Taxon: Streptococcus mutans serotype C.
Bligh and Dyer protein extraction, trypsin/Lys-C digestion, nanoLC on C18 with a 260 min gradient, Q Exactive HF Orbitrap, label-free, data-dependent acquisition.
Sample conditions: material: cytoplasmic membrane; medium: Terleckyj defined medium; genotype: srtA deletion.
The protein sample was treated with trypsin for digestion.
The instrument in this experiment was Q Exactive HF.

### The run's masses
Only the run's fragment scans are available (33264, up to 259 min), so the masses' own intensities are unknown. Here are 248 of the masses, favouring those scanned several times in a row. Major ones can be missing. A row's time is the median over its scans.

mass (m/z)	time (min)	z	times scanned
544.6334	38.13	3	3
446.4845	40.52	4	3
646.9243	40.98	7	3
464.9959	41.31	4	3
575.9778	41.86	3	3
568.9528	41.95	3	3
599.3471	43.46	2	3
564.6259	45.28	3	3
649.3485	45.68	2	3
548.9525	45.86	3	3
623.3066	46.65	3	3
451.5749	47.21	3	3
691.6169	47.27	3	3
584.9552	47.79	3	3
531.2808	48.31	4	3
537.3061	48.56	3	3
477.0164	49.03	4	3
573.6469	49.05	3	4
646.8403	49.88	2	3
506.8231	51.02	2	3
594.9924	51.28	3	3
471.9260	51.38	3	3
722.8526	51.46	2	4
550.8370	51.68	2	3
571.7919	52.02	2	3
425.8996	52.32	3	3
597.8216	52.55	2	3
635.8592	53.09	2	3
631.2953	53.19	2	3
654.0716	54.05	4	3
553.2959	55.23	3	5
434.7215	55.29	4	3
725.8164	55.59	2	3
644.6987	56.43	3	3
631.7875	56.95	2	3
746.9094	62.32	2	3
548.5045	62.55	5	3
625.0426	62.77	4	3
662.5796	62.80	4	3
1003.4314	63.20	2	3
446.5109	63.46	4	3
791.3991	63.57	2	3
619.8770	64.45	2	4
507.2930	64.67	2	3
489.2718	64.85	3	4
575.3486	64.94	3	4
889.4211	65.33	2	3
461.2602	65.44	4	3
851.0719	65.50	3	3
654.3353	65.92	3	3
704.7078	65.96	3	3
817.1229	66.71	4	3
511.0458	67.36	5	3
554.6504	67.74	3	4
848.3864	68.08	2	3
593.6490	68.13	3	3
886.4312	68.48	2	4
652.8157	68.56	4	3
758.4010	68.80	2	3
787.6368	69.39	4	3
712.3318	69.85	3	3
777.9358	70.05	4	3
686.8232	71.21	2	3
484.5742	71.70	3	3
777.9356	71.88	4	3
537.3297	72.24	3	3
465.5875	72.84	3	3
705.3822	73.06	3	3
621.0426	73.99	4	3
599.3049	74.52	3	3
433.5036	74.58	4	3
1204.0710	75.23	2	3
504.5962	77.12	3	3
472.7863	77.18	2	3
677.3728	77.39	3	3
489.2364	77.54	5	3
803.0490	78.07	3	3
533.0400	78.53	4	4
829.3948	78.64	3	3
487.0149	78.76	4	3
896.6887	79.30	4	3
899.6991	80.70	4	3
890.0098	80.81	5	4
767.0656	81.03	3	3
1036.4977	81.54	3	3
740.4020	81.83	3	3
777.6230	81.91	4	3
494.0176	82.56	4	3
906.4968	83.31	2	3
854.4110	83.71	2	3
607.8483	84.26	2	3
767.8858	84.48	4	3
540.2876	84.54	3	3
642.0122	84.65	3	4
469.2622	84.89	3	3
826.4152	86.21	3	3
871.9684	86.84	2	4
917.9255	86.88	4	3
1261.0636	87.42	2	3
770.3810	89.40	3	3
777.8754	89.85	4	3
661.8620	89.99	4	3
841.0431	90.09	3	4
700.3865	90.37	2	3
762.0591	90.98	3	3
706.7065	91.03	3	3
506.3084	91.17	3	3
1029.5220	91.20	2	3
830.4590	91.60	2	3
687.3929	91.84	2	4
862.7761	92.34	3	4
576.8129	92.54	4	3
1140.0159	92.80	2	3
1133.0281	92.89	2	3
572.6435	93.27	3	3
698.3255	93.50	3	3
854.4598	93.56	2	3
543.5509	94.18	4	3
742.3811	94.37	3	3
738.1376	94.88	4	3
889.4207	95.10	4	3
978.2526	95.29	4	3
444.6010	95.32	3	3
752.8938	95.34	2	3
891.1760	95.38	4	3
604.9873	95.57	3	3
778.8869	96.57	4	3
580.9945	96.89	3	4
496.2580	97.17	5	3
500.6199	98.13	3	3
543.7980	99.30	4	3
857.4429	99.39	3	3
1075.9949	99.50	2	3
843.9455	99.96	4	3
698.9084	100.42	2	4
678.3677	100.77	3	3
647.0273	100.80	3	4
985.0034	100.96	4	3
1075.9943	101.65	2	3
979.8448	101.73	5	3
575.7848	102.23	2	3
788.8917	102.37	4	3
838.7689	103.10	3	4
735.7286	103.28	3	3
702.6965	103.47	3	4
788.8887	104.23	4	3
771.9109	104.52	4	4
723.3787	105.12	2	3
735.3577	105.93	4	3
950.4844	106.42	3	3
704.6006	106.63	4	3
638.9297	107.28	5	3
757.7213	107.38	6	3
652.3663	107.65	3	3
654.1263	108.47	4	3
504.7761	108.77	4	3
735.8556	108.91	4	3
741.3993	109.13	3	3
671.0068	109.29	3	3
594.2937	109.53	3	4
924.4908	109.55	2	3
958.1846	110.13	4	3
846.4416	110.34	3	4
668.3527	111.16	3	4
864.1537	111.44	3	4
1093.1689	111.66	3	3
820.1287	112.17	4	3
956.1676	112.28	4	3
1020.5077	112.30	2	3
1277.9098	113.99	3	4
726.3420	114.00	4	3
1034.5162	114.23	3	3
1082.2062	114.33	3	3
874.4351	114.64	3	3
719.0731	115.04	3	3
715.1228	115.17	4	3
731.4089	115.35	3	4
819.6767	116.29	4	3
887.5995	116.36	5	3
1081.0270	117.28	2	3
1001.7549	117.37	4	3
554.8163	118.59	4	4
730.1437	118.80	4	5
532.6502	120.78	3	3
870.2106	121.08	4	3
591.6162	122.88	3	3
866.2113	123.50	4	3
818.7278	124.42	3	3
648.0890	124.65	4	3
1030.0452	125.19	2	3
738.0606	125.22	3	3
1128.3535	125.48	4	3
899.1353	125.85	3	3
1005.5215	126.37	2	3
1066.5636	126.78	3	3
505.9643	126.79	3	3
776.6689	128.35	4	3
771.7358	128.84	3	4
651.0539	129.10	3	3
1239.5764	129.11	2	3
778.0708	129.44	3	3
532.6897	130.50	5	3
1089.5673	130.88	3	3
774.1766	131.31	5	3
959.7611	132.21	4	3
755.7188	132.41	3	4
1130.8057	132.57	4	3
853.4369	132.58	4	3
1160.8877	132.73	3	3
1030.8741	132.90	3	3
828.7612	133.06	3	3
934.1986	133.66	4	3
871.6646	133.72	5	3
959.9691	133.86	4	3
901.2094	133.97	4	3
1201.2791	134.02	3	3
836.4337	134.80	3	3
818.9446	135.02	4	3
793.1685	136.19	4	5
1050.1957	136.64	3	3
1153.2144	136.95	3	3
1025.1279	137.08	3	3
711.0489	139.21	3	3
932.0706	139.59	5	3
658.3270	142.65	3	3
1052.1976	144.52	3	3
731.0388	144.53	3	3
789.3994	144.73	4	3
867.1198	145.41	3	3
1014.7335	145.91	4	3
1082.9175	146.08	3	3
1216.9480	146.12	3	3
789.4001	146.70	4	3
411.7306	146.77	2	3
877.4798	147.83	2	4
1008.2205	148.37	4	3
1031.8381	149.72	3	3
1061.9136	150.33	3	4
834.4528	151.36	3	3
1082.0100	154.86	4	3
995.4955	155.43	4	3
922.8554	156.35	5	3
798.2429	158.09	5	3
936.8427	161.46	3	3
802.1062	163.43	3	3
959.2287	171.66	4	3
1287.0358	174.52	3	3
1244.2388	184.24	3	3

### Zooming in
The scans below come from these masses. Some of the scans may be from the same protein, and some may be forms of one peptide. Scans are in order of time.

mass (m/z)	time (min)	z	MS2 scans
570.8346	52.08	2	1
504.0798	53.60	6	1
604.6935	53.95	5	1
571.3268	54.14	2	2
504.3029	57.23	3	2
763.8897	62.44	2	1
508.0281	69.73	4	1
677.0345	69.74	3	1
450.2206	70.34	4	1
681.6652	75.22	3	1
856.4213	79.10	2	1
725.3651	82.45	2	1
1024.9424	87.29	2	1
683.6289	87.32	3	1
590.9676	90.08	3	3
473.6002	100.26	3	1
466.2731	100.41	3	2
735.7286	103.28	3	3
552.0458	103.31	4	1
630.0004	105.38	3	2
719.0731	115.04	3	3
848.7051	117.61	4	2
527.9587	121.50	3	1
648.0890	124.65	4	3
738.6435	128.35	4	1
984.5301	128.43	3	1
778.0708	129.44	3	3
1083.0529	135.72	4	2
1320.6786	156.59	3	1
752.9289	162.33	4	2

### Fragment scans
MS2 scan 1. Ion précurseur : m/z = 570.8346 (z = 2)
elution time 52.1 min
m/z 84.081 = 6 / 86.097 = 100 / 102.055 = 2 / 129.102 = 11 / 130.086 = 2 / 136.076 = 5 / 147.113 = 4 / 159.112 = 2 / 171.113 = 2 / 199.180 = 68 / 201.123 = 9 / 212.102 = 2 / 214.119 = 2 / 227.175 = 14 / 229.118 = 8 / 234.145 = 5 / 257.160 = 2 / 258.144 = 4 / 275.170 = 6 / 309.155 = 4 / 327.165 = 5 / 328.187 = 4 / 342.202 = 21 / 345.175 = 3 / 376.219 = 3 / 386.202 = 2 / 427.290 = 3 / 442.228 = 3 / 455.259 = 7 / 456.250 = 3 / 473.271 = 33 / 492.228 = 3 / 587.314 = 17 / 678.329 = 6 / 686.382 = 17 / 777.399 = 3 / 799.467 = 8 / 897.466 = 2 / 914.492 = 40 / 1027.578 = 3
Best match: LIDIVNPTQK (almost certain, 99%)
Source protein: Small ribosomal subunit protein uS10 (rpsJ, P48853)
Peak assignments:
m/z 86.097: imm(L/I)
m/z 199.180: a(2)
m/z 914.492: y(8)
m/z 473.271: y(4)
m/z 342.202: b(3)
m/z 686.382: y(6)
m/z 587.314: y(5)
m/z 227.175: b(2)
m/z 129.102: y(1)-H2O
m/z 201.123: ID-CO internal
m/z 229.118: ID internal
m/z 799.467: y(7)
m/z 455.259: y(4)-H2O
m/z 84.081: imm(K-NH3)
m/z 275.170: y(2)
m/z 327.165: PTQ internal
m/z 147.113: y(1)
m/z 258.144: y(2)-NH3
m/z 309.155: PTQ-H2O internal
m/z 328.187: DIV internal
m/z 1027.578: y(9)
m/z 442.228: DIVN internal
m/z 376.219: y(3)
m/z 257.160: y(2)-H2O
m/z 212.102: NP internal
m/z 897.466: y(8)-NH3
m/z 214.119: VN internal
m/z 130.086: y(1)-NH3

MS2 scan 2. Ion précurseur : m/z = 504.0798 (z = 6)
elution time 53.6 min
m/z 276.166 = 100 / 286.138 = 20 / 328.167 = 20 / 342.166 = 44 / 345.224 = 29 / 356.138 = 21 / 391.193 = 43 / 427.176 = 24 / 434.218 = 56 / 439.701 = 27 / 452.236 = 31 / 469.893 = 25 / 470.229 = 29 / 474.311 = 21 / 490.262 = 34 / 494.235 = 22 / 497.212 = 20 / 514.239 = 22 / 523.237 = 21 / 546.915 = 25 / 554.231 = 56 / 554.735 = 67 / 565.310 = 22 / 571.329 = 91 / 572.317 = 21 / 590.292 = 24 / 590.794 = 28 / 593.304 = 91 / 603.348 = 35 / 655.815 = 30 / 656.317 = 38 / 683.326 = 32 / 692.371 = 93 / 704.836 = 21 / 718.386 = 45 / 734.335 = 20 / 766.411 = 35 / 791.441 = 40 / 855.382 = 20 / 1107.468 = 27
Best match: ERPYHVTIC(+57.02)NHC(+57.02)AAIVENHFPEAVR (highly likely, 90%)
Source protein: Isoleucine--tRNA ligase (ileS, Q8DVD3)
Peak assignments:
m/z 571.329: y(5)
m/z 718.386: y(6)
m/z 342.166: b(5)++
m/z 490.262: b(8)-NH3++
m/z 683.326: b(5)
m/z 345.224: y(3)
m/z 470.229: b(11)+++ iso1
m/z 590.794: y(10)-NH3++
m/z 469.893: b(11)+++
m/z 546.915: b(13)+++
m/z 590.292: y(10)-H2O++
m/z 523.237: b(12)+++
m/z 855.382: b(14)++

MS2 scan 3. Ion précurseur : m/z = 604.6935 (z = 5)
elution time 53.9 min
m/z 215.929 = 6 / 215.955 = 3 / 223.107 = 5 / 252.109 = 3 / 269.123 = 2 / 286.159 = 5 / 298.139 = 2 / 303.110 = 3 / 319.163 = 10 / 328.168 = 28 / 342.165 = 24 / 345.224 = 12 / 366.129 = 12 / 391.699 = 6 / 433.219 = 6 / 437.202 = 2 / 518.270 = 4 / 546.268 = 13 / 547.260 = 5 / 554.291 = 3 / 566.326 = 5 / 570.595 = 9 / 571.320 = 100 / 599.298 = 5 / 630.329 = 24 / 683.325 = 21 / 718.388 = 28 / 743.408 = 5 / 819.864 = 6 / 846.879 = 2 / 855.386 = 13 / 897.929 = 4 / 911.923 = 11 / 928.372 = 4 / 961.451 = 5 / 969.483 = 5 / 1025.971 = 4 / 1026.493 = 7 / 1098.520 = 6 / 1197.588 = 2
Same neutral mass as scan 2, at another charge and at about the same time. Shared peaks include scan 2's b(5), b(5)++, b(14)++, y(3), y(5) and y(6).
Best match: ERPYHVTIC(+57.02)NHC(+57.02)AAIVENHFPEAVR (highly likely, 90%)
Source protein: Isoleucine--tRNA ligase (ileS, Q8DVD3)
Peak assignments:
m/z 571.320: y(5)
m/z 718.388: y(6)
m/z 342.165: b(5)++
m/z 683.325: b(5)
m/z 855.386: b(14)++
m/z 546.268: b(4)
m/z 345.224: y(3)
m/z 911.923: b(15)++
m/z 570.595: b(14)+++
m/z 433.219: b(7)-H2O++
m/z 819.864: b(13)++
m/z 1098.520: y(9)
m/z 391.699: b(6)++
m/z 969.483: y(8)
m/z 599.298: y(10)++
m/z 961.451: b(16)++
m/z 286.159: y(5)++
m/z 1025.971: b(17)++
m/z 518.270: a(4)
m/z 303.110: C(+57.02)AA internal
m/z 252.109: NH internal
m/z 554.291: y(5)-NH3
m/z 298.139: PEA internal
m/z 846.879: b(14)-NH3++
m/z 1197.588: y(10)
m/z 269.123: b(2)-NH3

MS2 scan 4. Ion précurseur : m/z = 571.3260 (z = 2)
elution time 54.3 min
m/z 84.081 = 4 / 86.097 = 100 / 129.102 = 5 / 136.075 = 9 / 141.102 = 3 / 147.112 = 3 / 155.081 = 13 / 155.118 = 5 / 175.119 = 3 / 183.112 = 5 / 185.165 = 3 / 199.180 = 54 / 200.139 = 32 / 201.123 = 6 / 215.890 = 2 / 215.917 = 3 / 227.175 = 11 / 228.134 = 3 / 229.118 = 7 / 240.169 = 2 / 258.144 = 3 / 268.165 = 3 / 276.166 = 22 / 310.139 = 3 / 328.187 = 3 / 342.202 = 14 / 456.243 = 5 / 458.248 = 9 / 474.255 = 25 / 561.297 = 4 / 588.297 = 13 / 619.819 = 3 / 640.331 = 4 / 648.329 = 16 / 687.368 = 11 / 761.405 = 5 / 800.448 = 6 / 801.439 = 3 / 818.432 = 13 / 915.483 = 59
Relative to scan 1, the neutral mass is about 0.98 Da heavier. Shared peaks include that scan's b(2), b(3) and y(1). Moved by the same mass: that scan's y(4) to 474.255, y(5) to 588.297, y(6) to 687.368, y(7) to 800.448, y(8) to 915.483.
Best match: LIDIVNPTQ(+0.98)K (highly likely, 95%)
Source protein: Small ribosomal subunit protein uS10 (rpsJ, P48853)
Peak assignments:
m/z 86.097: imm(L/I)
m/z 915.483: y(8)
m/z 199.180: a(2)
m/z 474.255: y(4)
m/z 342.202: b(3)
m/z 588.297: y(5)
m/z 227.175: b(2)
m/z 687.368: y(6)
m/z 458.248: y(8)++
m/z 229.118: ID internal
m/z 800.448: y(7)
m/z 201.123: ID-CO internal
m/z 456.243: y(4)-H2O
m/z 129.102: y(1)-H2O
m/z 84.081: imm(K-NH3)
m/z 147.112: y(1)
m/z 328.187: DIV internal
m/z 258.144: y(2)-H2O

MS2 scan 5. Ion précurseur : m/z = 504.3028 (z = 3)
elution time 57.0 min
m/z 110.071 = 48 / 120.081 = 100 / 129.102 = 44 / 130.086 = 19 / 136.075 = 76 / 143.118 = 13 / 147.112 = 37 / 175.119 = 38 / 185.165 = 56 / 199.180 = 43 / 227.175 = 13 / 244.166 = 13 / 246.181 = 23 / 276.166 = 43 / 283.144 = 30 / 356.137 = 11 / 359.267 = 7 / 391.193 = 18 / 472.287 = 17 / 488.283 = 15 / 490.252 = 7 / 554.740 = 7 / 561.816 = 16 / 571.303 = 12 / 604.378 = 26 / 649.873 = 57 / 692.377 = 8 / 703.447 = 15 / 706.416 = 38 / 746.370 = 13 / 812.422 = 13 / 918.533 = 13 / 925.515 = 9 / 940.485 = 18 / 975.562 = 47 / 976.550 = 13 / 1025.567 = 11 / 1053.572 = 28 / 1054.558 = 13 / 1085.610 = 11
Best match: VLGRPATSLEQLVK (almost certain, 99%)
Source protein: NAD(P)-binding domain-containing protein (SMU_796, Q8DUU7)
Peak assignments:
m/z 649.873: y(12)++
m/z 185.165: a(2)
m/z 129.102: y(1)-H2O
m/z 706.416: y(13)++
m/z 147.112: y(1)
m/z 246.181: y(2)
m/z 130.086: y(1)-NH3
m/z 244.166: y(4)++
m/z 1085.610: y(10)
m/z 359.267: y(3)

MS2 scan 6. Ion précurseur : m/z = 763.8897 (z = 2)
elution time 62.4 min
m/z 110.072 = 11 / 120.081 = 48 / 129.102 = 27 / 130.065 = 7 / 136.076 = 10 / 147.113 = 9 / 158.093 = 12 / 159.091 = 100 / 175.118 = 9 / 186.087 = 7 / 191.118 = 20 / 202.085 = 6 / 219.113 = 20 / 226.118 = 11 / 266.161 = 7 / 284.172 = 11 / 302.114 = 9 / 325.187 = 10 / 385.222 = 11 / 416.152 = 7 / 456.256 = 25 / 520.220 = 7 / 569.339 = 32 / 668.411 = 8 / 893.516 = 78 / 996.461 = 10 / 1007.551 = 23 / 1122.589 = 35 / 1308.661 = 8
Best match: FAWDNPQVLATHK (almost certain, 99%)
Source protein: Isoleucine--tRNA ligase (ileS, Q8DVD3)
Peak assignments:
m/z 159.091: imm(W)
m/z 893.516: y(8)
m/z 120.081: imm(F)
m/z 1122.589: y(10)
m/z 569.339: y(5)
m/z 129.102: y(1)-H2O
m/z 456.256: y(4)
m/z 1007.551: y(9)
m/z 191.118: a(2)
m/z 219.113: b(2)
m/z 284.172: y(2)
m/z 385.222: y(3)
m/z 110.072: imm(H)
m/z 226.118: PQ internal
m/z 325.187: PQV internal
m/z 302.114: WD internal
m/z 147.113: y(1)
m/z 1308.661: y(11)
m/z 668.411: y(6)
m/z 520.220: b(4)
m/z 266.161: y(2)-H2O

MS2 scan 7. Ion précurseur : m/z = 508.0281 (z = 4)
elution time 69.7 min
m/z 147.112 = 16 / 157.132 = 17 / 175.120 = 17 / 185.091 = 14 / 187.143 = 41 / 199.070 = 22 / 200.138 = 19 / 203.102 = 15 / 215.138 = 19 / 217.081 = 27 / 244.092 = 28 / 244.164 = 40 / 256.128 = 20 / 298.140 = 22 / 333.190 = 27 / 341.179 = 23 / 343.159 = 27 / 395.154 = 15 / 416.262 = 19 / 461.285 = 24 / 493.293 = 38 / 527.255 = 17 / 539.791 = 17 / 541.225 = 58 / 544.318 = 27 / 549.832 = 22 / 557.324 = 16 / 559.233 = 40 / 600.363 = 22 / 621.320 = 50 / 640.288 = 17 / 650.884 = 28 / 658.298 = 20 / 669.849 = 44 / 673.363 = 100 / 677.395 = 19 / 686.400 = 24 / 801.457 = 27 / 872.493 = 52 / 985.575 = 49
Best match: QDVSEVATTILAKPDKWK (almost certain, 99%)
Source protein: NAD(P)-binding domain-containing protein (SMU_796, Q8DUU7)
Peak assignments:
m/z 673.363: y(5)
m/z 541.225: b(5)-H2O
m/z 872.493: y(7)
m/z 985.575: y(8)
m/z 187.143: TI-CO internal
m/z 559.233: b(5)
m/z 493.293: y(8)++
m/z 650.884: y(11)++
m/z 244.092: b(2)
m/z 333.190: y(2)
m/z 217.081: SE internal
m/z 801.457: y(6)
m/z 343.159: b(3)
m/z 686.400: y(12)++
m/z 461.285: y(3)
m/z 341.179: KPD internal
m/z 600.363: y(10)++
m/z 199.070: SE-H2O internal
m/z 549.832: y(9)++
m/z 658.298: b(6)
m/z 677.395: y(12)-H2O++
m/z 215.138: TI internal
m/z 200.138: AK internal
m/z 527.255: PDKW internal
m/z 640.288: b(6)-H2O
m/z 147.112: y(1)
m/z 203.102: TT internal
m/z 185.091: TT-H2O internal

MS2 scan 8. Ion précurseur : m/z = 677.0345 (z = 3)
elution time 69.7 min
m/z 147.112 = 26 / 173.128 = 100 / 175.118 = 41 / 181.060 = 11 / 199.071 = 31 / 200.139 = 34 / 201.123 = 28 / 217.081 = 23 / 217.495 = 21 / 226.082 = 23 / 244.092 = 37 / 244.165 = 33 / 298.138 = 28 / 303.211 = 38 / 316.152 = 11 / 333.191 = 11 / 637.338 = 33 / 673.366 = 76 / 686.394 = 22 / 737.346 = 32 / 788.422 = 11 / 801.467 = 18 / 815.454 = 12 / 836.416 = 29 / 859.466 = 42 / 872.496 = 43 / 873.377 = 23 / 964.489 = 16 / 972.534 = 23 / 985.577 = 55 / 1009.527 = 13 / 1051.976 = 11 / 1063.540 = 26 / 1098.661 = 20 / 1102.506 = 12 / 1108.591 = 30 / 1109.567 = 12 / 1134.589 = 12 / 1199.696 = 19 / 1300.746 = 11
The same neutral mass as scan 7, at another charge and at about the same time. Recurring here: scan 7's b(2), y(1), y(2), y(5), y(6), y(7), y(8) and y(12)++.
Best match: QDVSEVATTILAKPDKWK (almost certain, 99%)
Source protein: NAD(P)-binding domain-containing protein (SMU_796, Q8DUU7)
Peak assignments:
m/z 673.366: y(5)
m/z 985.577: y(8)
m/z 872.496: y(7)
m/z 244.092: b(2)
m/z 147.112: y(1)
m/z 226.082: b(2)-H2O
m/z 686.394: y(12)++
m/z 1098.661: y(9)
m/z 1199.696: y(10)
m/z 801.467: y(6)
m/z 1300.746: y(11)
m/z 333.191: y(2)

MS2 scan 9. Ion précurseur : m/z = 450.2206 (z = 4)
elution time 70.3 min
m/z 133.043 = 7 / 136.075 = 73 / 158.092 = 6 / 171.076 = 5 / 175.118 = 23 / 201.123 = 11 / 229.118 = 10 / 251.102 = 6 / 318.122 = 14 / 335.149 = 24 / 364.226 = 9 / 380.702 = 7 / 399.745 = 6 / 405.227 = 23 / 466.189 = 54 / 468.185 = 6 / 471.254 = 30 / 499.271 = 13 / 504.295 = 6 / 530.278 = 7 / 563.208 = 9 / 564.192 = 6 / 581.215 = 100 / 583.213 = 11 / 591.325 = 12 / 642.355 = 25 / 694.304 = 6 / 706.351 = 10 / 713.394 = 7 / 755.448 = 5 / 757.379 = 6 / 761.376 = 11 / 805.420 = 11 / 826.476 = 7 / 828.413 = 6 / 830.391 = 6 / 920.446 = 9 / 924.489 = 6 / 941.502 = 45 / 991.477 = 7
Best match: RKEIDLADYLDMC(+57.02)R (almost certain, 99%)
Source protein: Isoleucine--tRNA ligase (ileS, Q8DVD3)
Peak assignments:
m/z 581.215: y(4)
m/z 136.075: imm(Y)
m/z 466.189: y(3)
m/z 941.502: b(8)
m/z 471.254: b(8)++
m/z 642.355: b(5)
m/z 335.149: y(2)
m/z 175.118: y(1)
m/z 405.227: b(7)-NH3++
m/z 318.122: y(2)-NH3
m/z 201.123: ID-CO internal
m/z 229.118: ID internal
m/z 563.208: y(4)-H2O
m/z 826.476: b(7)
m/z 133.043: imm(C(cam))
m/z 694.304: y(5)
m/z 564.192: y(4)-NH3
m/z 158.092: y(1)-NH3

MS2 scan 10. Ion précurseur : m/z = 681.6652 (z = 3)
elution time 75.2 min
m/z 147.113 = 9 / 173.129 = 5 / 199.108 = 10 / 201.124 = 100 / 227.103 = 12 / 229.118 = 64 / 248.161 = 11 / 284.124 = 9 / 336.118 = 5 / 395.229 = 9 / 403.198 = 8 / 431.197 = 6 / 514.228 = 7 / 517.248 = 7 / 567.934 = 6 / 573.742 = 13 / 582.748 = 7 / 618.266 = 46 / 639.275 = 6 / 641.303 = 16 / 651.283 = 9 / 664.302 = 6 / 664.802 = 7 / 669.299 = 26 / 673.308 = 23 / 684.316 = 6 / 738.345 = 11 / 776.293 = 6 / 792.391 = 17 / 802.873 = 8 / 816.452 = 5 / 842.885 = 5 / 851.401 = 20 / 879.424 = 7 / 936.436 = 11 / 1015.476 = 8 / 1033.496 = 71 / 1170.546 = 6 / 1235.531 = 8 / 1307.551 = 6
Best match: DLLPEGFTHPGSPNGEFTK (almost certain, 99%)
Source protein: Isoleucine--tRNA ligase (ileS, Q8DVD3)
Peak assignments:
m/z 201.124: a(2)
m/z 1033.496: y(10)
m/z 229.118: b(2)
m/z 669.299: PEGFTH internal
m/z 851.401: y(16)++
m/z 792.391: y(7)
m/z 227.103: PE internal
m/z 248.161: y(2)
m/z 738.345: y(14)++
m/z 936.436: y(9)
m/z 199.108: PE-CO internal
m/z 147.113: y(1)
m/z 284.124: PEG internal
m/z 395.229: y(3)
m/z 1015.476: y(10)-H2O
m/z 802.873: y(15)++
m/z 879.424: y(8)
m/z 517.248: y(10)++
m/z 1170.546: y(11)
m/z 567.934: y(16)+++
m/z 842.885: y(16)-NH3++

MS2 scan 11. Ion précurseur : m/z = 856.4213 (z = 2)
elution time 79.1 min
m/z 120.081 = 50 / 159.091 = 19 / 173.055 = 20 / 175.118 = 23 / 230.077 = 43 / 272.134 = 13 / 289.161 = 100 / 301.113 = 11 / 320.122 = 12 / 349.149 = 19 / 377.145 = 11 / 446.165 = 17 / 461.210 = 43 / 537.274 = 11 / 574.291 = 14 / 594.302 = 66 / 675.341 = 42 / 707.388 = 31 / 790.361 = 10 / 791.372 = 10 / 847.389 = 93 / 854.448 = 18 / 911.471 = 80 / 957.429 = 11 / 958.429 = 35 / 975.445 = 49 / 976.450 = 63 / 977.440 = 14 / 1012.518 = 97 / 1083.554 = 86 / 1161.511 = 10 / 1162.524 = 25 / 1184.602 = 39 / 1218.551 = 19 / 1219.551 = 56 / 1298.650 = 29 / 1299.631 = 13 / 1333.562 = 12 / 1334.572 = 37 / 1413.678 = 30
Best match: LGQDNTATGFIGGFTGR (almost certain, 99%)
Source protein: Tagatose-6-phosphate kinase (fxpB, Q8KWU0)
Peak assignments:
m/z 1012.518: y(10)
m/z 1083.554: y(11)
m/z 911.471: y(9)
m/z 594.302: y(6)
m/z 120.081: imm(F)
m/z 230.077: DN internal
m/z 1184.602: y(12)
m/z 707.388: y(7)
m/z 1413.678: y(14)
m/z 1298.650: y(13)
m/z 175.118: y(1)
m/z 854.448: y(8)
m/z 537.274: y(5)
m/z 301.113: GQD internal
m/z 791.372: y(16)-NH3++

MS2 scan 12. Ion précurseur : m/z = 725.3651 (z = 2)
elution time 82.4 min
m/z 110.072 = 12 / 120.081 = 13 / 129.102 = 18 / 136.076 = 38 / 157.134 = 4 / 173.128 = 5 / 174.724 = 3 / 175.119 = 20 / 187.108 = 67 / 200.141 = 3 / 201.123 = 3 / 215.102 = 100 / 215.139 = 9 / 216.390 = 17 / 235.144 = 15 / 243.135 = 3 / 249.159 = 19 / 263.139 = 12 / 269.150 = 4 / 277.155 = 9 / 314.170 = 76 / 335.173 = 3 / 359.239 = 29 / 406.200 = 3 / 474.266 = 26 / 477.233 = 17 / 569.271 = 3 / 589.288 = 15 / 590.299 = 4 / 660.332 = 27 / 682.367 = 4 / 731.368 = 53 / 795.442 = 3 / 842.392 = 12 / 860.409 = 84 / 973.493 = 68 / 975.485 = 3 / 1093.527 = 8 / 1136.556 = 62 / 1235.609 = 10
Best match: DVVYIEAADDLAR (almost certain, 99%)
Source protein: Isoleucine--tRNA ligase (ileS, Q8DVD3)
Peak assignments:
m/z 215.102: b(2)
m/z 860.409: y(8)
m/z 314.170: b(3)
m/z 973.493: y(9)
m/z 187.108: a(2)
m/z 1136.556: y(10)
m/z 731.368: y(7)
m/z 136.076: imm(Y)
m/z 359.239: y(3)
m/z 660.332: y(6)
m/z 474.266: y(4)
m/z 175.119: y(1)
m/z 249.159: YI-CO internal
m/z 477.233: b(4)
m/z 589.288: y(5)
m/z 235.144: VY-CO internal
m/z 263.139: VY internal
m/z 842.392: y(8)-H2O
m/z 277.155: YI internal
m/z 215.139: IE-CO internal
m/z 243.135: IE internal

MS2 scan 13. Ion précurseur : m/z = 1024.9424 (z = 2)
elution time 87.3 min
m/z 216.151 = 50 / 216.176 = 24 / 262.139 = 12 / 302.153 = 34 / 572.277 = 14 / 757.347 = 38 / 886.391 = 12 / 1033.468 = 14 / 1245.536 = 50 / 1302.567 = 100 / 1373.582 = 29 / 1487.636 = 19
Best match: GIMMENAGPDFEGQFYDK (almost certain, 99%)
Source protein: Isoleucine--tRNA ligase (ileS, Q8DVD3)
Peak assignments:
m/z 1302.567: y(11)
m/z 1245.536: y(10)
m/z 757.347: y(6)
m/z 302.153: b(3)
m/z 1373.582: y(12)
m/z 1487.636: y(13)
m/z 1033.468: y(8)
m/z 572.277: y(4)
m/z 886.391: y(7)
m/z 262.139: y(2)

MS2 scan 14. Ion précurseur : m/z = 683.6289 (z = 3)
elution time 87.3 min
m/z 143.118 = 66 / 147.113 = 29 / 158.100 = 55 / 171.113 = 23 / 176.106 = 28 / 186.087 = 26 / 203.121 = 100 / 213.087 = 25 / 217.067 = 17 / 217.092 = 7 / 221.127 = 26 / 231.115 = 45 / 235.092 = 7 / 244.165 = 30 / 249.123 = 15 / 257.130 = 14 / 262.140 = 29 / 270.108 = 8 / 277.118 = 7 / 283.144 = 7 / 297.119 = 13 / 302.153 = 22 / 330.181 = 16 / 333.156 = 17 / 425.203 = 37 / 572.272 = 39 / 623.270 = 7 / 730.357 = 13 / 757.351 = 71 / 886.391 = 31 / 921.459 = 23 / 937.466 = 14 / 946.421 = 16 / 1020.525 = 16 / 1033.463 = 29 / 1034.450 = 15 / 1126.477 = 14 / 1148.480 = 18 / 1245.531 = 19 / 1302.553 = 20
The same neutral mass as scan 13, in a different charge state and at about the same time. Recurring here: scan 13's b(3), y(2), y(4), y(6), y(7), y(8), y(10) and y(11).
Best match: GIMMENAGPDFEGQFYDK (almost certain, 99%)
Source protein: Isoleucine--tRNA ligase (ileS, Q8DVD3)
Peak assignments:
m/z 757.351: y(6)
m/z 143.118: a(2)
m/z 572.272: y(4)
m/z 425.203: y(3)
m/z 886.391: y(7)
m/z 1033.463: y(8)
m/z 147.113: y(1)
m/z 262.140: y(2)
m/z 186.087: NA internal
m/z 213.087: PD internal
m/z 171.113: b(2)
m/z 302.153: b(3)
m/z 1302.553: y(11)
m/z 1245.531: y(10)
m/z 1148.480: y(9)
m/z 333.156: GQF internal
m/z 249.123: FE-CO internal
m/z 270.108: GPD internal
m/z 277.118: FE internal
m/z 623.270: y(10)++

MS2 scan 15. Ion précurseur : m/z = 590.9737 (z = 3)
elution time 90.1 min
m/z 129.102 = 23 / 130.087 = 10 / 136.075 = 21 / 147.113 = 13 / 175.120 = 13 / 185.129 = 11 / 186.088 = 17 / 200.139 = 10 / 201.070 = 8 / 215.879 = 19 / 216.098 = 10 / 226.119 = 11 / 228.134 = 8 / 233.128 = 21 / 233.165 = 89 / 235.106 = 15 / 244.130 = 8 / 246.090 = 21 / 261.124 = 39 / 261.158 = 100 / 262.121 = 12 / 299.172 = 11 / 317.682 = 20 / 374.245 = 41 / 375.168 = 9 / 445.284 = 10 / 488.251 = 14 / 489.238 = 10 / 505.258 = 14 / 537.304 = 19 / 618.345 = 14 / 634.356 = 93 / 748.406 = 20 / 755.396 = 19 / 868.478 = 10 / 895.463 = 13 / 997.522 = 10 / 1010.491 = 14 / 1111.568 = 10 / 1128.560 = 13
Best match: FLIANTTDFNPYINK (almost certain, 99%)
Source protein: Isoleucine--tRNA ligase (ileS, Q8DVD3)
Peak assignments:
m/z 261.158: b(2)
m/z 634.356: y(5)
m/z 233.165: a(2)
m/z 374.245: b(3)
m/z 261.124: PY internal
m/z 129.102: y(1)-H2O
m/z 233.128: PY-CO internal
m/z 136.075: imm(Y)
m/z 317.682: y(5)++
m/z 748.406: y(6)
m/z 537.304: y(4)
m/z 186.088: AN internal
m/z 1010.491: y(8)
m/z 488.251: NPYI internal
m/z 895.463: y(7)
m/z 147.113: y(1)
m/z 262.121: FN internal
m/z 299.172: IAN internal
m/z 185.129: IA internal
m/z 200.139: IN-CO internal
m/z 445.284: b(4)
m/z 216.098: NT internal
m/z 130.087: y(1)-NH3
m/z 375.168: NPY internal
m/z 228.134: IN internal
m/z 244.130: y(2)-NH3
Probable second peptide in the scan: MNIGQVMELHLGMAAR, charge 3, m/z 590.97; its peaks: y(1) 175.120, b(2) 246.090, y(5) 505.258, y(6) 618.345, y(7) 755.396, y(8) 868.478, y(9) 997.522, y(10) 1128.560

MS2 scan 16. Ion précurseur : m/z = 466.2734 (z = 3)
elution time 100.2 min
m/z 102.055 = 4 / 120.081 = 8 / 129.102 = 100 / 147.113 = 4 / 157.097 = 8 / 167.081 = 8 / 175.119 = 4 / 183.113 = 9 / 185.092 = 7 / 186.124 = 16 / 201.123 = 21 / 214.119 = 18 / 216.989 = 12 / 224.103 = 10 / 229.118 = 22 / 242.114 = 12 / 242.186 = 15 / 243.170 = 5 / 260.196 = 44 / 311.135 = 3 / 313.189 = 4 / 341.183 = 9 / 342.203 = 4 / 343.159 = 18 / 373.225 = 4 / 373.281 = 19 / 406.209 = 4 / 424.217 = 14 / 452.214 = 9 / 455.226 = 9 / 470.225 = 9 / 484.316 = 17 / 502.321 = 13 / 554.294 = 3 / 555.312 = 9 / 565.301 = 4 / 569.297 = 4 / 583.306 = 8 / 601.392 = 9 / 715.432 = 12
Best match: LDLPSGVNVEIKL (almost certain, 99%)
Source protein: Small ribosomal subunit protein uS10 (rpsJ, P48853)
Peak assignments:
m/z 260.196: y(2)
m/z 229.118: b(2)
m/z 201.123: a(2)
m/z 373.281: y(3)
m/z 343.159: NVE internal
m/z 484.316: y(4)-H2O
m/z 242.186: y(2)-H2O
m/z 502.321: y(4)
m/z 715.432: y(6)
m/z 242.114: PSG internal
m/z 224.103: PSG-H2O internal
m/z 601.392: y(5)
m/z 555.312: a(6)
m/z 341.183: PSGV internal
m/z 455.226: PSGVN internal
m/z 583.306: b(6)
m/z 243.170: y(2)-NH3
m/z 565.301: b(6)-H2O
m/z 342.203: b(3)
m/z 102.055: imm(E)
m/z 313.189: VNV internal
m/z 554.294: PSGVNV internal

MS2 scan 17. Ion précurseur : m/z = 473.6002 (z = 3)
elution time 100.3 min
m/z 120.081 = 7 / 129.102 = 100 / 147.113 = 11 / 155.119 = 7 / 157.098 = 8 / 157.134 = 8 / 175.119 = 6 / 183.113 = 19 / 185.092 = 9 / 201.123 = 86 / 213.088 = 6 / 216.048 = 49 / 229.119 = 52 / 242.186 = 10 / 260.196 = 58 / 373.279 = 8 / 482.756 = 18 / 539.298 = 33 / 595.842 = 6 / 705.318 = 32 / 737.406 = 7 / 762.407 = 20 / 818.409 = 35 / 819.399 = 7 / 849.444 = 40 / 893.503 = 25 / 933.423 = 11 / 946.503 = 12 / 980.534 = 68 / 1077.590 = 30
Compared with scan 16, the neutral mass is about 21.98 Da heavier. Recurring here: that scan's b(2), y(2) and y(3). Moved by the same mass: scan 16's y(6) to 737.406.
Best match: LDLPSGVNVEIKL, carrying a sodium ion in place of a proton (+21.982 Da) at an undetermined site (highly likely, 90%)
Source protein: Small ribosomal subunit protein uS10 (rpsJ, P48853)
Peak assignments:
m/z 129.102: GV-CO internal
m/z 201.123: a(2)
m/z 980.534: y(9)
m/z 260.196: y(2)
m/z 229.119: b(2)
m/z 539.298: y(10)++
m/z 1077.590: y(10)
m/z 893.503: y(8)
m/z 242.186: y(2)-H2O
m/z 185.092: PS internal
m/z 373.279: y(3)
m/z 157.098: GV internal
m/z 737.406: y(6)
m/z 595.842: y(11)++

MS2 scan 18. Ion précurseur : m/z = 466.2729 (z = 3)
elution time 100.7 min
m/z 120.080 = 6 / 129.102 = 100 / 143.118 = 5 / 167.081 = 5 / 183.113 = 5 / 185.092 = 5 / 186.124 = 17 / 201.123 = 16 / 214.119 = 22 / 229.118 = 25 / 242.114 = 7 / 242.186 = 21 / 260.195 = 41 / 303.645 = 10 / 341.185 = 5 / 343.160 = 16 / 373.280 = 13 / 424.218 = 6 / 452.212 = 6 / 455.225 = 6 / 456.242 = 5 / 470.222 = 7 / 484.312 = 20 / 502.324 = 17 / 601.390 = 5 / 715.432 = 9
Same precursor as scan 16. Shared peaks include scan 16's b(2), y(2), y(3), y(4), y(5) and y(6).
Best match: LDLPSGVNVEIKL (almost certain, 99%)
Source protein: Small ribosomal subunit protein uS10 (rpsJ, P48853)
Peak assignments:
m/z 260.195: y(2)
m/z 229.118: b(2)
m/z 242.186: y(2)-H2O
m/z 484.312: y(4)-H2O
m/z 502.324: y(4)
m/z 343.160: NVE internal
m/z 201.123: a(2)
m/z 373.280: y(3)
m/z 715.432: y(6)
m/z 242.114: PSG internal
m/z 455.225: PSGVN internal
m/z 601.390: y(5)
m/z 456.242: NVEI internal

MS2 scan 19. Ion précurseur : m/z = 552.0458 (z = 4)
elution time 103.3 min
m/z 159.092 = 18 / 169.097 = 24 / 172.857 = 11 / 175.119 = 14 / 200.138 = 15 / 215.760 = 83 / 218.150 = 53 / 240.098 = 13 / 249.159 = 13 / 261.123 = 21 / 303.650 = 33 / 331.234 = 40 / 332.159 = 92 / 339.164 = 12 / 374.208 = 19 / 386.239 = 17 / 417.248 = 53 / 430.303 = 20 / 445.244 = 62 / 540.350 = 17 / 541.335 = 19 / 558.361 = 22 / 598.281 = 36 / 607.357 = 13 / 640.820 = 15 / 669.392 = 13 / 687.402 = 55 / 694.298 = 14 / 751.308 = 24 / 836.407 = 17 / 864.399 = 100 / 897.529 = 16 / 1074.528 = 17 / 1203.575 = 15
Best match: APYIPGWDTHGLPIEQVLAK (almost certain, 99%)
Source protein: Isoleucine--tRNA ligase (ileS, Q8DVD3)
Peak assignments:
m/z 332.159: b(3)
m/z 445.244: b(4)
m/z 687.402: y(6)
m/z 218.150: y(2)
m/z 417.248: a(4)
m/z 331.234: y(3)
m/z 598.281: b(11)++
m/z 169.097: b(2)
m/z 558.361: y(5)
m/z 261.123: PY internal
m/z 430.303: y(4)
m/z 374.208: PYI internal
m/z 541.335: y(5)-NH3
m/z 159.092: imm(W)
m/z 200.138: y(2)-H2O
m/z 694.298: PGWDTH internal
m/z 669.392: y(6)-H2O

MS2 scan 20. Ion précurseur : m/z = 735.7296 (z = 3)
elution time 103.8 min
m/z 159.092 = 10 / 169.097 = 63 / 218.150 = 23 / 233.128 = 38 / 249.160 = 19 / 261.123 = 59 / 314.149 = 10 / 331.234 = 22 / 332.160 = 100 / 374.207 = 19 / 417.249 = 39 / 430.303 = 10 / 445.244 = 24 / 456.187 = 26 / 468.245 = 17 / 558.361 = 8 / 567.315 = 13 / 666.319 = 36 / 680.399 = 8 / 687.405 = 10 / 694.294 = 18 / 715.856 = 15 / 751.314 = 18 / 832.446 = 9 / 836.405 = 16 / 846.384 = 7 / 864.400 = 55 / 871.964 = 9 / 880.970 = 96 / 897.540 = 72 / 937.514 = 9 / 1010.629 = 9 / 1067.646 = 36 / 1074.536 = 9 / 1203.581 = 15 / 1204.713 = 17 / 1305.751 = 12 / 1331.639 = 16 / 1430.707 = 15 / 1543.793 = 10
The same neutral mass as scan 19, in a different charge state and at about the same time. Shared peaks include scan 19's b(2), b(3), b(4), y(2), y(3), y(4), y(5) and y(6).
Best match: APYIPGWDTHGLPIEQVLAK (almost certain, 99%)
Source protein: Isoleucine--tRNA ligase (ileS, Q8DVD3)
Peak assignments:
m/z 332.160: b(3)
m/z 880.970: y(16)++
m/z 897.540: y(8)
m/z 169.097: b(2)
m/z 261.123: PY internal
m/z 417.249: a(4)
m/z 233.128: PY-CO internal
m/z 1067.646: y(10)
m/z 456.187: PGWD internal
m/z 445.244: b(4)
m/z 218.150: y(2)
m/z 331.234: y(3)
m/z 374.207: PYI internal
m/z 694.294: PGWDTH internal
m/z 468.245: PIEQ internal
m/z 1204.713: y(11)
m/z 567.315: PIEQV internal
m/z 1305.751: y(12)
m/z 687.405: y(6)
m/z 159.092: imm(W)
m/z 314.149: b(3)-H2O
m/z 430.303: y(4)
m/z 832.446: y(15)++
m/z 937.514: y(17)++
m/z 1010.629: y(9)
m/z 871.964: y(16)-H2O++
m/z 558.361: y(5)
m/z 680.399: PIEQVL internal

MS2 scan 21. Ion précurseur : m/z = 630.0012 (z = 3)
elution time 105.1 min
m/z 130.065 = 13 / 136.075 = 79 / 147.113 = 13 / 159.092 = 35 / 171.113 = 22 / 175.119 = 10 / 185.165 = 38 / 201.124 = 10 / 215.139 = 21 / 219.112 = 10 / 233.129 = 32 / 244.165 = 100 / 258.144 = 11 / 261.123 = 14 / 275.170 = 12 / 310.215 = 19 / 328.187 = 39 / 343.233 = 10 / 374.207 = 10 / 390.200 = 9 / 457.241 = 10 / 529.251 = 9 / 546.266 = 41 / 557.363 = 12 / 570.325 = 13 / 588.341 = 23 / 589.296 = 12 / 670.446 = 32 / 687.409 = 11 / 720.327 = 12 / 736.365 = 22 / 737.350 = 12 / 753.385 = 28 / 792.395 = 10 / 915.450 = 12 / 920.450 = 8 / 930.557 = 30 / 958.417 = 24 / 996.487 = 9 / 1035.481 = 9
Best match: LGVSGDWENPYITLVPK (almost certain, 99%)
Source protein: Isoleucine--tRNA ligase (ileS, Q8DVD3)
Peak assignments:
m/z 244.165: y(2)
m/z 136.075: imm(Y)
m/z 159.092: imm(W)
m/z 233.129: PY-CO internal
m/z 670.446: y(6)
m/z 930.557: y(8)
m/z 958.417: b(9)
m/z 588.341: PYITL internal
m/z 171.113: b(2)
m/z 215.139: IT internal
m/z 261.123: PY internal
m/z 147.113: y(1)
m/z 557.363: y(5)
m/z 687.409: PYITLV internal
m/z 343.233: y(3)
m/z 374.207: PYI internal
m/z 529.251: b(6)

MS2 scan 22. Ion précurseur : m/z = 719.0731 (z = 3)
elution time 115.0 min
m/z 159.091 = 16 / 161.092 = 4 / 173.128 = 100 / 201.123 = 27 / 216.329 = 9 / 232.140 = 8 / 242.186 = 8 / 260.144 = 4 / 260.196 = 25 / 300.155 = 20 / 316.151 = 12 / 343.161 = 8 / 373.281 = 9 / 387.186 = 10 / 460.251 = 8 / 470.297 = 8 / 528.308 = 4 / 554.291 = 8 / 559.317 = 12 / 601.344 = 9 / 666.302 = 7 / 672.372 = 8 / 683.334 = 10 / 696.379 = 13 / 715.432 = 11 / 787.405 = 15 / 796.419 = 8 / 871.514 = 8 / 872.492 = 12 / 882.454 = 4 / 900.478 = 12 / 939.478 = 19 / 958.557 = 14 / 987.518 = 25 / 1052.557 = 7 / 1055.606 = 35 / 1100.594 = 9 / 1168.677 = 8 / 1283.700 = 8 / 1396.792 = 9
Relative to scan 16, this peptide measures about 758.40 Da heavier. Recurring here: that scan's y(2), y(3) and y(6). Moved by the same mass: that scan's b(2) to 987.518 (b(9) here), b(3) to 1100.594 (b(10) here).
Best match: TVDALMKLDLPSGVNVEIKL (almost certain, 99%)
Source protein: Small ribosomal subunit protein uS10 (rpsJ, P48853)
Peak assignments:
m/z 173.128: a(2)
m/z 1055.606: y(10)
m/z 201.123: b(2)
m/z 987.518: b(9)
m/z 260.196: y(2)
m/z 300.155: DAL internal
m/z 958.557: y(9)
m/z 872.492: b(8)
m/z 316.151: b(3)
m/z 715.432: y(6)
m/z 387.186: b(4)
m/z 1100.594: b(10)
m/z 1396.792: y(13)
m/z 373.281: y(3)
m/z 554.291: PSGVNV internal
m/z 1283.700: y(12)
m/z 242.186: y(2)-H2O
m/z 1168.677: y(11)
m/z 470.297: KLDL internal
m/z 343.161: NVE internal
m/z 871.514: y(8)
m/z 528.308: y(10)++
m/z 260.144: MK internal

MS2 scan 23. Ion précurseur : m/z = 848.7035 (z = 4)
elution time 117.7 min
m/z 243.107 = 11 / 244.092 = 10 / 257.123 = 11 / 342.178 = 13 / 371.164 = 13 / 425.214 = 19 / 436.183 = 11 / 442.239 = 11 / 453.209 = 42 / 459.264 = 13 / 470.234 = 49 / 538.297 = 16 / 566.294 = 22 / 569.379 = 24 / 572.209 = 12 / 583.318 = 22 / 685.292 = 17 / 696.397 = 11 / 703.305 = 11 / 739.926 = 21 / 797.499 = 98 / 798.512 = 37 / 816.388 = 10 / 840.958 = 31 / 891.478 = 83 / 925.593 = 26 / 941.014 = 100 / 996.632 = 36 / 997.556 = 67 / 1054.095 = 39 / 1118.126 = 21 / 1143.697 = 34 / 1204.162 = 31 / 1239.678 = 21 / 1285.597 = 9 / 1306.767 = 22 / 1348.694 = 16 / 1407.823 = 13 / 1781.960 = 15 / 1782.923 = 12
Best match: GAQNVIISMAGDGALLVTSDATYFAKPIKGQVR (almost certain, 99%)
Source protein: Tagatose-6-phosphate kinase (fxpB, Q8KWU0)
Peak assignments:
m/z 941.014: y(17)++
m/z 797.499: y(7)
m/z 891.478: y(16)++
m/z 997.556: y(18)++
m/z 470.234: b(5)
m/z 453.209: b(5)-NH3
m/z 1054.095: y(19)++
m/z 996.632: y(9)
m/z 1143.697: y(10)
m/z 840.958: y(15)++
m/z 1204.162: y(23)++
m/z 925.593: y(8)
m/z 583.318: b(6)
m/z 1306.767: y(11)
m/z 566.294: b(6)-NH3
m/z 1118.126: y(21)++
m/z 739.926: y(13)++
m/z 1239.678: y(24)++
m/z 1348.694: y(26)++
m/z 1781.960: y(16)
m/z 342.178: QNV internal
m/z 371.164: b(4)
m/z 459.264: y(4)
m/z 1407.823: y(12)
m/z 442.239: y(4)-NH3
m/z 257.123: b(3)
m/z 243.107: QN internal
m/z 696.397: b(7)
m/z 244.092: AGD internal
m/z 1285.597: b(14)

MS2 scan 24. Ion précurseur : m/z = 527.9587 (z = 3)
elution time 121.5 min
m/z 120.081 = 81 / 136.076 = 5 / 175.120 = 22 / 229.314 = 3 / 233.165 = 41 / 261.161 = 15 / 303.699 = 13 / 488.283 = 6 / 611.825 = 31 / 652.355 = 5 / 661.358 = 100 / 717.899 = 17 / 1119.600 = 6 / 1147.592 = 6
Best match: FLVAQALLSELAER, carrying a sodium ion in place of a proton (+21.982 Da) at an undetermined site (about even, 40%) or none of these (about even, 60%)
Source protein: Isoleucine--tRNA ligase (ileS, Q8DVD3), if the peptide is right
Peak assignments:
m/z 661.358: y(12)++
m/z 120.081: imm(F)
m/z 233.165: a(2)
m/z 611.825: y(11)++
m/z 175.120: y(1)
m/z 717.899: y(13)++
m/z 261.161: b(2)
m/z 488.283: y(4)
m/z 652.355: y(12)-H2O++

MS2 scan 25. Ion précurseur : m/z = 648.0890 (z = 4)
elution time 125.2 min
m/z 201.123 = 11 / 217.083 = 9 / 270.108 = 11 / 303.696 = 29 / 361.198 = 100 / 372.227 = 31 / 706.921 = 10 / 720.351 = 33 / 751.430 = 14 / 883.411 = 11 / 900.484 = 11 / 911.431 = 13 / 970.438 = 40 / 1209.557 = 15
Best match: EKLGDLLLASEVITHSYPFDWR (about even, 60%) or none of these (about even, 40%)
Source protein: Isoleucine--tRNA ligase (ileS, Q8DVD3), if the peptide is right
Peak assignments:
m/z 361.198: y(2)
m/z 970.438: y(7)
m/z 720.351: y(5)
m/z 751.430: b(7)-H2O
m/z 883.411: y(6)
m/z 217.083: SE internal

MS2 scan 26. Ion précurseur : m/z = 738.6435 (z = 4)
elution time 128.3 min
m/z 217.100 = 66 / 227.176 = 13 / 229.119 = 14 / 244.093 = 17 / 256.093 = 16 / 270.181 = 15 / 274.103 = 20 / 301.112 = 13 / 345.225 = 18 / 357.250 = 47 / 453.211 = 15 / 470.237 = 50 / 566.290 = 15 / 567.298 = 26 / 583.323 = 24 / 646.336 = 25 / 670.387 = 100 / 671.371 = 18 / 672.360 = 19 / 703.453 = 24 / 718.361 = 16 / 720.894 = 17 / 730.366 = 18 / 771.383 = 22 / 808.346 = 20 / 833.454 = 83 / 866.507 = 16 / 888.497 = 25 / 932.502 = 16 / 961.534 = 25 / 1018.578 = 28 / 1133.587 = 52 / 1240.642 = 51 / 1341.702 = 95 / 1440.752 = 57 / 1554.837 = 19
Compared with scan 23, this peptide measures about 440.24 Da lighter. Shared peaks include that scan's b(5) and b(6). Moved by the same mass, divided by the ion's charge: scan 23's y(7) to 357.250 (y(3) here), y(10) to 703.453 (y(6) here), y(11) to 866.507 (y(7) here), y(16) to 1341.702 (y(12) here), y(17)++ to 720.894 (y(13)++ here).
Best match: GAQNVIISMAGDGALLVTSDATYFAKPIK (highly likely, 90%)
Source protein: Tagatose-6-phosphate kinase (fxpB, Q8KWU0)
Peak assignments:
m/z 1341.702: y(12)
m/z 1440.752: y(13)
m/z 1240.642: y(11)
m/z 470.237: b(5)
m/z 357.250: y(3)
m/z 703.453: y(6)
m/z 583.323: b(6)
m/z 274.103: SDA internal
m/z 720.894: y(13)++
m/z 244.093: AGD internal
m/z 866.507: y(7)
m/z 256.093: SDA-H2O internal
m/z 270.181: y(5)-NH3++
m/z 453.211: b(5)-NH3
m/z 566.290: b(6)-NH3
m/z 301.112: AGDG internal

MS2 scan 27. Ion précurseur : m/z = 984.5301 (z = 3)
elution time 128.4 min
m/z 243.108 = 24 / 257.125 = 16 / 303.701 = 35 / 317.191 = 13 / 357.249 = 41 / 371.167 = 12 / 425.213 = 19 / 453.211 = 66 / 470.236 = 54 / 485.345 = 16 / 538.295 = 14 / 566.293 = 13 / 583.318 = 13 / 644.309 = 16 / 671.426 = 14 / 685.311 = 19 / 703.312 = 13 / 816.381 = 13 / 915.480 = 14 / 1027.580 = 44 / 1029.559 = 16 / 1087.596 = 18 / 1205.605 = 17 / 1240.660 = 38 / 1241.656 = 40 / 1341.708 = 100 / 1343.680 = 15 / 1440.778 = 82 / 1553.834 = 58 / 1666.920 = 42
Same neutral mass as scan 26, at another charge and at about the same time. The peaks in common include that scan's b(5), b(6), y(3), y(11), y(12) and y(13).
Best match: GAQNVIISMAGDGALLVTSDATYFAKPIK (highly likely, 90%)
Source protein: Tagatose-6-phosphate kinase (fxpB, Q8KWU0)
Peak assignments:
m/z 1341.708: y(12)
m/z 1440.778: y(13)
m/z 453.211: b(5)-NH3
m/z 470.236: b(5)
m/z 1666.920: y(15)
m/z 357.249: y(3)
m/z 1241.656: y(24)++
m/z 1240.660: y(11)
m/z 243.108: QN internal
m/z 485.345: y(4)
m/z 257.125: b(3)
m/z 583.318: b(6)
m/z 566.293: b(6)-NH3
m/z 371.167: b(4)

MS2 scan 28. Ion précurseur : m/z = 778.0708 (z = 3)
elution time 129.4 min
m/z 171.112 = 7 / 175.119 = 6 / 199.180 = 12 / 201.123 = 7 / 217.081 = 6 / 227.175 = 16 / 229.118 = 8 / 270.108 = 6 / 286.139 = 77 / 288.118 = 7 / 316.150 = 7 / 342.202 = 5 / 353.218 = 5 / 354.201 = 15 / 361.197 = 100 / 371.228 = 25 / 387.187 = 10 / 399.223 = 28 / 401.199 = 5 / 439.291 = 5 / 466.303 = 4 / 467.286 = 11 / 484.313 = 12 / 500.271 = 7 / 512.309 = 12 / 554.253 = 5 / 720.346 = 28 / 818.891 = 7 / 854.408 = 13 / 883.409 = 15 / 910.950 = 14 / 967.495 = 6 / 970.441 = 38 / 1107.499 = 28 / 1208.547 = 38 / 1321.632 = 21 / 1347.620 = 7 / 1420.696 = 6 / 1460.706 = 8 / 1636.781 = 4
Best match: LGDLLLASEVITHSYPFDWR (almost certain, 99%)
Source protein: Isoleucine--tRNA ligase (ileS, Q8DVD3)
Peak assignments:
m/z 361.197: y(2)
m/z 286.139: b(3)
m/z 1208.547: y(9)
m/z 970.441: y(7)
m/z 399.223: b(4)
m/z 720.346: y(5)
m/z 1107.499: y(8)
m/z 371.228: a(4)
m/z 1321.632: y(10)
m/z 227.175: LL internal
m/z 883.409: y(6)
m/z 910.950: y(15)++
m/z 854.408: y(14)++
m/z 512.309: b(5)
m/z 484.313: a(5)
m/z 199.180: LL-CO internal
m/z 387.187: ASEV internal
m/z 229.118: DL internal
m/z 171.112: b(2)
m/z 316.150: SEV internal
m/z 288.118: ASE internal
m/z 818.891: y(13)++
m/z 201.123: DL-CO internal
m/z 967.495: y(16)++
m/z 1420.696: y(11)
m/z 175.119: y(1)
m/z 270.108: ASE-H2O internal
m/z 217.081: SE internal
m/z 342.202: DLL internal
m/z 554.253: y(8)++
m/z 1636.781: y(13)

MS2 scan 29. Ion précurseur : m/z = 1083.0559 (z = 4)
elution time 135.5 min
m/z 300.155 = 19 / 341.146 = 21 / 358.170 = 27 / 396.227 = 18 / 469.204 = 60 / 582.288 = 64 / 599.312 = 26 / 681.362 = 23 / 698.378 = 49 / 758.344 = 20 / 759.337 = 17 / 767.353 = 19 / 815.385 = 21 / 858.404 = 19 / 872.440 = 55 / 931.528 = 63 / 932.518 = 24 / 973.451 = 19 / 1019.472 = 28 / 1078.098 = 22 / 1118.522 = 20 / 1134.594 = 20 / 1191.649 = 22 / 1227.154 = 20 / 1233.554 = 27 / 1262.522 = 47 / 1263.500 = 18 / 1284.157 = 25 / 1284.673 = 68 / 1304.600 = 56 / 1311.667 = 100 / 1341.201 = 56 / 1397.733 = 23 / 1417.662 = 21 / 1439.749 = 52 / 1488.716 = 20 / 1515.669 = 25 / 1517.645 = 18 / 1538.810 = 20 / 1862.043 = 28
Best match: QTGAQIVC(+57.02)DFEGQTLLDALDYQPLLVKPNNHELEAIFK picked at isotope +1 (about even, 40%) or QTGAQIVC(+57.02)DFEGQTLLDALDYQ(+0.98)PLLVKPNNHELEAIFK (less likely, 35%) or none of these (less likely, 25%)
A deamidated peptide is hard to tell from a heavier isotope of the unmodified one.
Source protein: Tagatose-6-phosphate kinase (fxpB, Q8KWU0), if the peptide is right
Peak assignments, assuming the first:
m/z 1311.667: y(11)
m/z 582.288: b(6)-NH3
m/z 931.528: y(16)++
m/z 469.204: b(5)-NH3
m/z 1439.749: y(12)
m/z 698.378: b(7)
m/z 1862.043: y(16)
m/z 358.170: b(4)
m/z 599.312: b(6)
m/z 1284.157: y(22)++
m/z 681.362: b(7)-NH3
m/z 341.146: b(4)-NH3
m/z 1134.594: y(19)++
m/z 1538.810: y(13)
m/z 973.451: b(9)
m/z 858.404: b(8)
m/z 300.155: LDA internal
m/z 1517.645: b(14)-H2O

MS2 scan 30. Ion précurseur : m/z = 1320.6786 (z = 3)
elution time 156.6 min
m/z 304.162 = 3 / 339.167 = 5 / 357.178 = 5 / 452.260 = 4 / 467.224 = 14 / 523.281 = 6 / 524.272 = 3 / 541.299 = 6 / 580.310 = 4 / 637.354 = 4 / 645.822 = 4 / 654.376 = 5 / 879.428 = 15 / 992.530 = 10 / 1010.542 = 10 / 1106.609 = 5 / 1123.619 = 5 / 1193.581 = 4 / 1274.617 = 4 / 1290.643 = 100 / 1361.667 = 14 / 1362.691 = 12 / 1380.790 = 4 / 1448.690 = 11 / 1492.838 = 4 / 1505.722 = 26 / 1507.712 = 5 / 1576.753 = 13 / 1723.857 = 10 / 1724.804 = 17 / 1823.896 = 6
Best match: EQVLALENILQQLSQDDTVVFAGSAPSNLGNQIYER (highly likely, 90%)
Source protein: Tagatose-6-phosphate kinase (fxpB, Q8KWU0)
Peak assignments:
m/z 1290.643: y(11)
m/z 1505.722: y(14)
m/z 879.428: y(7)
m/z 1361.667: y(12)
m/z 467.224: y(3)
m/z 1576.753: y(15)
m/z 1448.690: y(13)
m/z 992.530: y(8)
m/z 1010.542: b(9)
m/z 1723.857: y(16)
m/z 541.299: b(5)
m/z 523.281: b(5)-H2O
m/z 1123.619: b(10)
m/z 357.178: b(3)
m/z 339.167: b(3)-H2O
m/z 1106.609: b(10)-NH3
m/z 654.376: b(6)
m/z 645.822: y(11)++
m/z 1492.838: b(13)
m/z 580.310: y(4)
m/z 1193.581: y(10)
m/z 637.354: b(6)-NH3
m/z 304.162: y(2)
m/z 524.272: b(5)-NH3

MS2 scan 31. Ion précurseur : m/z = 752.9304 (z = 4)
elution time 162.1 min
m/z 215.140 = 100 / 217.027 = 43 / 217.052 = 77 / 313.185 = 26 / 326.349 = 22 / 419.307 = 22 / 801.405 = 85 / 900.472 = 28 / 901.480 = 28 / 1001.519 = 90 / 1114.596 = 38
Best match: TLLTALDSNIAQLLIVSQLTVTQEQAPK (about even, 60%) or none of these (about even, 40%)
Source protein: Isoleucine--tRNA ligase (ileS, Q8DVD3), if the peptide is right
Peak assignments:
m/z 215.140: b(2)
m/z 1001.519: y(9)
m/z 801.405: y(7)
m/z 1114.596: y(10)
m/z 901.480: y(8) iso1
m/z 900.472: y(8)
m/z 313.185: IAQ internal

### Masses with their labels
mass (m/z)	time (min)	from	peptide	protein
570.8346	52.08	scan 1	LIDIVNPTQK	rpsJ
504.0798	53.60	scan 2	ERPYHVTIC(+57.02)NHC(+57.02)AAIVENHFPEAVR	ileS
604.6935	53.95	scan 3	ERPYHVTIC(+57.02)NHC(+57.02)AAIVENHFPEAVR	ileS
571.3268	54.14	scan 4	LIDIVNPTQ(+0.98)K	rpsJ
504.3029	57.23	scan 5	VLGRPATSLEQLVK	NAD(P)-binding domain-containing protein (Q8DUU7)
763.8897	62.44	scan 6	FAWDNPQVLATHK	ileS
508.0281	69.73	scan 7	QDVSEVATTILAKPDKWK	NAD(P)-binding domain-containing protein (Q8DUU7)
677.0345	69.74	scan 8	QDVSEVATTILAKPDKWK	NAD(P)-binding domain-containing protein (Q8DUU7)
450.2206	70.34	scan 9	RKEIDLADYLDMC(+57.02)R	ileS
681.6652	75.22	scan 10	DLLPEGFTHPGSPNGEFTK	ileS
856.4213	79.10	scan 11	LGQDNTATGFIGGFTGR	fxpB
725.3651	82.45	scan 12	DVVYIEAADDLAR	ileS
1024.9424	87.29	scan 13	GIMMENAGPDFEGQFYDK	ileS
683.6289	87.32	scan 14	GIMMENAGPDFEGQFYDK	ileS
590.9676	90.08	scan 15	FLIANTTDFNPYINK	ileS
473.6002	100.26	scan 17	LDLPSGVNVEIKL with a sodium ion in place of a proton (+21.982 Da); the site is not settled	rpsJ
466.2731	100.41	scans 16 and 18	LDLPSGVNVEIKL	rpsJ
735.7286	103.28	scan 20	APYIPGWDTHGLPIEQVLAK	ileS
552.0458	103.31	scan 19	APYIPGWDTHGLPIEQVLAK	ileS
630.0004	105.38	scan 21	LGVSGDWENPYITLVPK	ileS
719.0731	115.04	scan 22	TVDALMKLDLPSGVNVEIKL	rpsJ
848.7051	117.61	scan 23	GAQNVIISMAGDGALLVTSDATYFAKPIKGQVR	fxpB
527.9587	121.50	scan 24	FLVAQALLSELAER plus a sodium ion in place of a proton (+21.982 Da), site not determined (only a guess)	ileS, if the peptide is right
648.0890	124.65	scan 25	EKLGDLLLASEVITHSYPFDWR (uncertain)	ileS, if the peptide is right
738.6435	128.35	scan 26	GAQNVIISMAGDGALLVTSDATYFAKPIK	fxpB
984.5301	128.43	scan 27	GAQNVIISMAGDGALLVTSDATYFAKPIK	fxpB
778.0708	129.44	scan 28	LGDLLLASEVITHSYPFDWR	ileS
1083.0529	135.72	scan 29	QTGAQIVC(+57.02)DFEGQTLLDALDYQPLLVKPNNHELEAIFK picked at isotope +1 (only a guess)	fxpB, if the peptide is right
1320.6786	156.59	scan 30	EQVLALENILQQLSQDDTVVFAGSAPSNLGNQIYER	fxpB
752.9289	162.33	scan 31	TLLTALDSNIAQLLIVSQLTVTQEQAPK (uncertain)	ileS, if the peptide is right

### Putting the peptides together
- Scans 1, 4, 16, 17, 18 and 22: 3 peptides of Small ribosomal subunit protein uS10 (rpsJ, P48853). These scans cover residues 73-102 of its 102 residues.
- Scans 2, 3, 6, 9, 10, 12, 13, 14, 15, 19, 20, 21 and 28: 10 peptides of Isoleucine--tRNA ligase (ileS, Q8DVD3). These scans cover residues 88-107, 112-125, 142-158, 277-289, 354-371, 380-399, 502-520, 654-668, 726-738 and 900-924 of its 930 residues. Scans 24, 25 and 31 may belong here too.
- Scans 5, 7 and 8: 2 peptides of NAD(P)-binding domain-containing protein (SMU_796, Q8DUU7). These scans cover residues 166-183 and 261-274 of its 277 residues.
- Scans 11, 23, 26, 27 and 30: 4 peptides of Tagatose-6-phosphate kinase (fxpB, Q8KWU0). These scans cover residues 49-65, 111-146 and 210-242 of its 303 residues. Scan 29 may belong here too.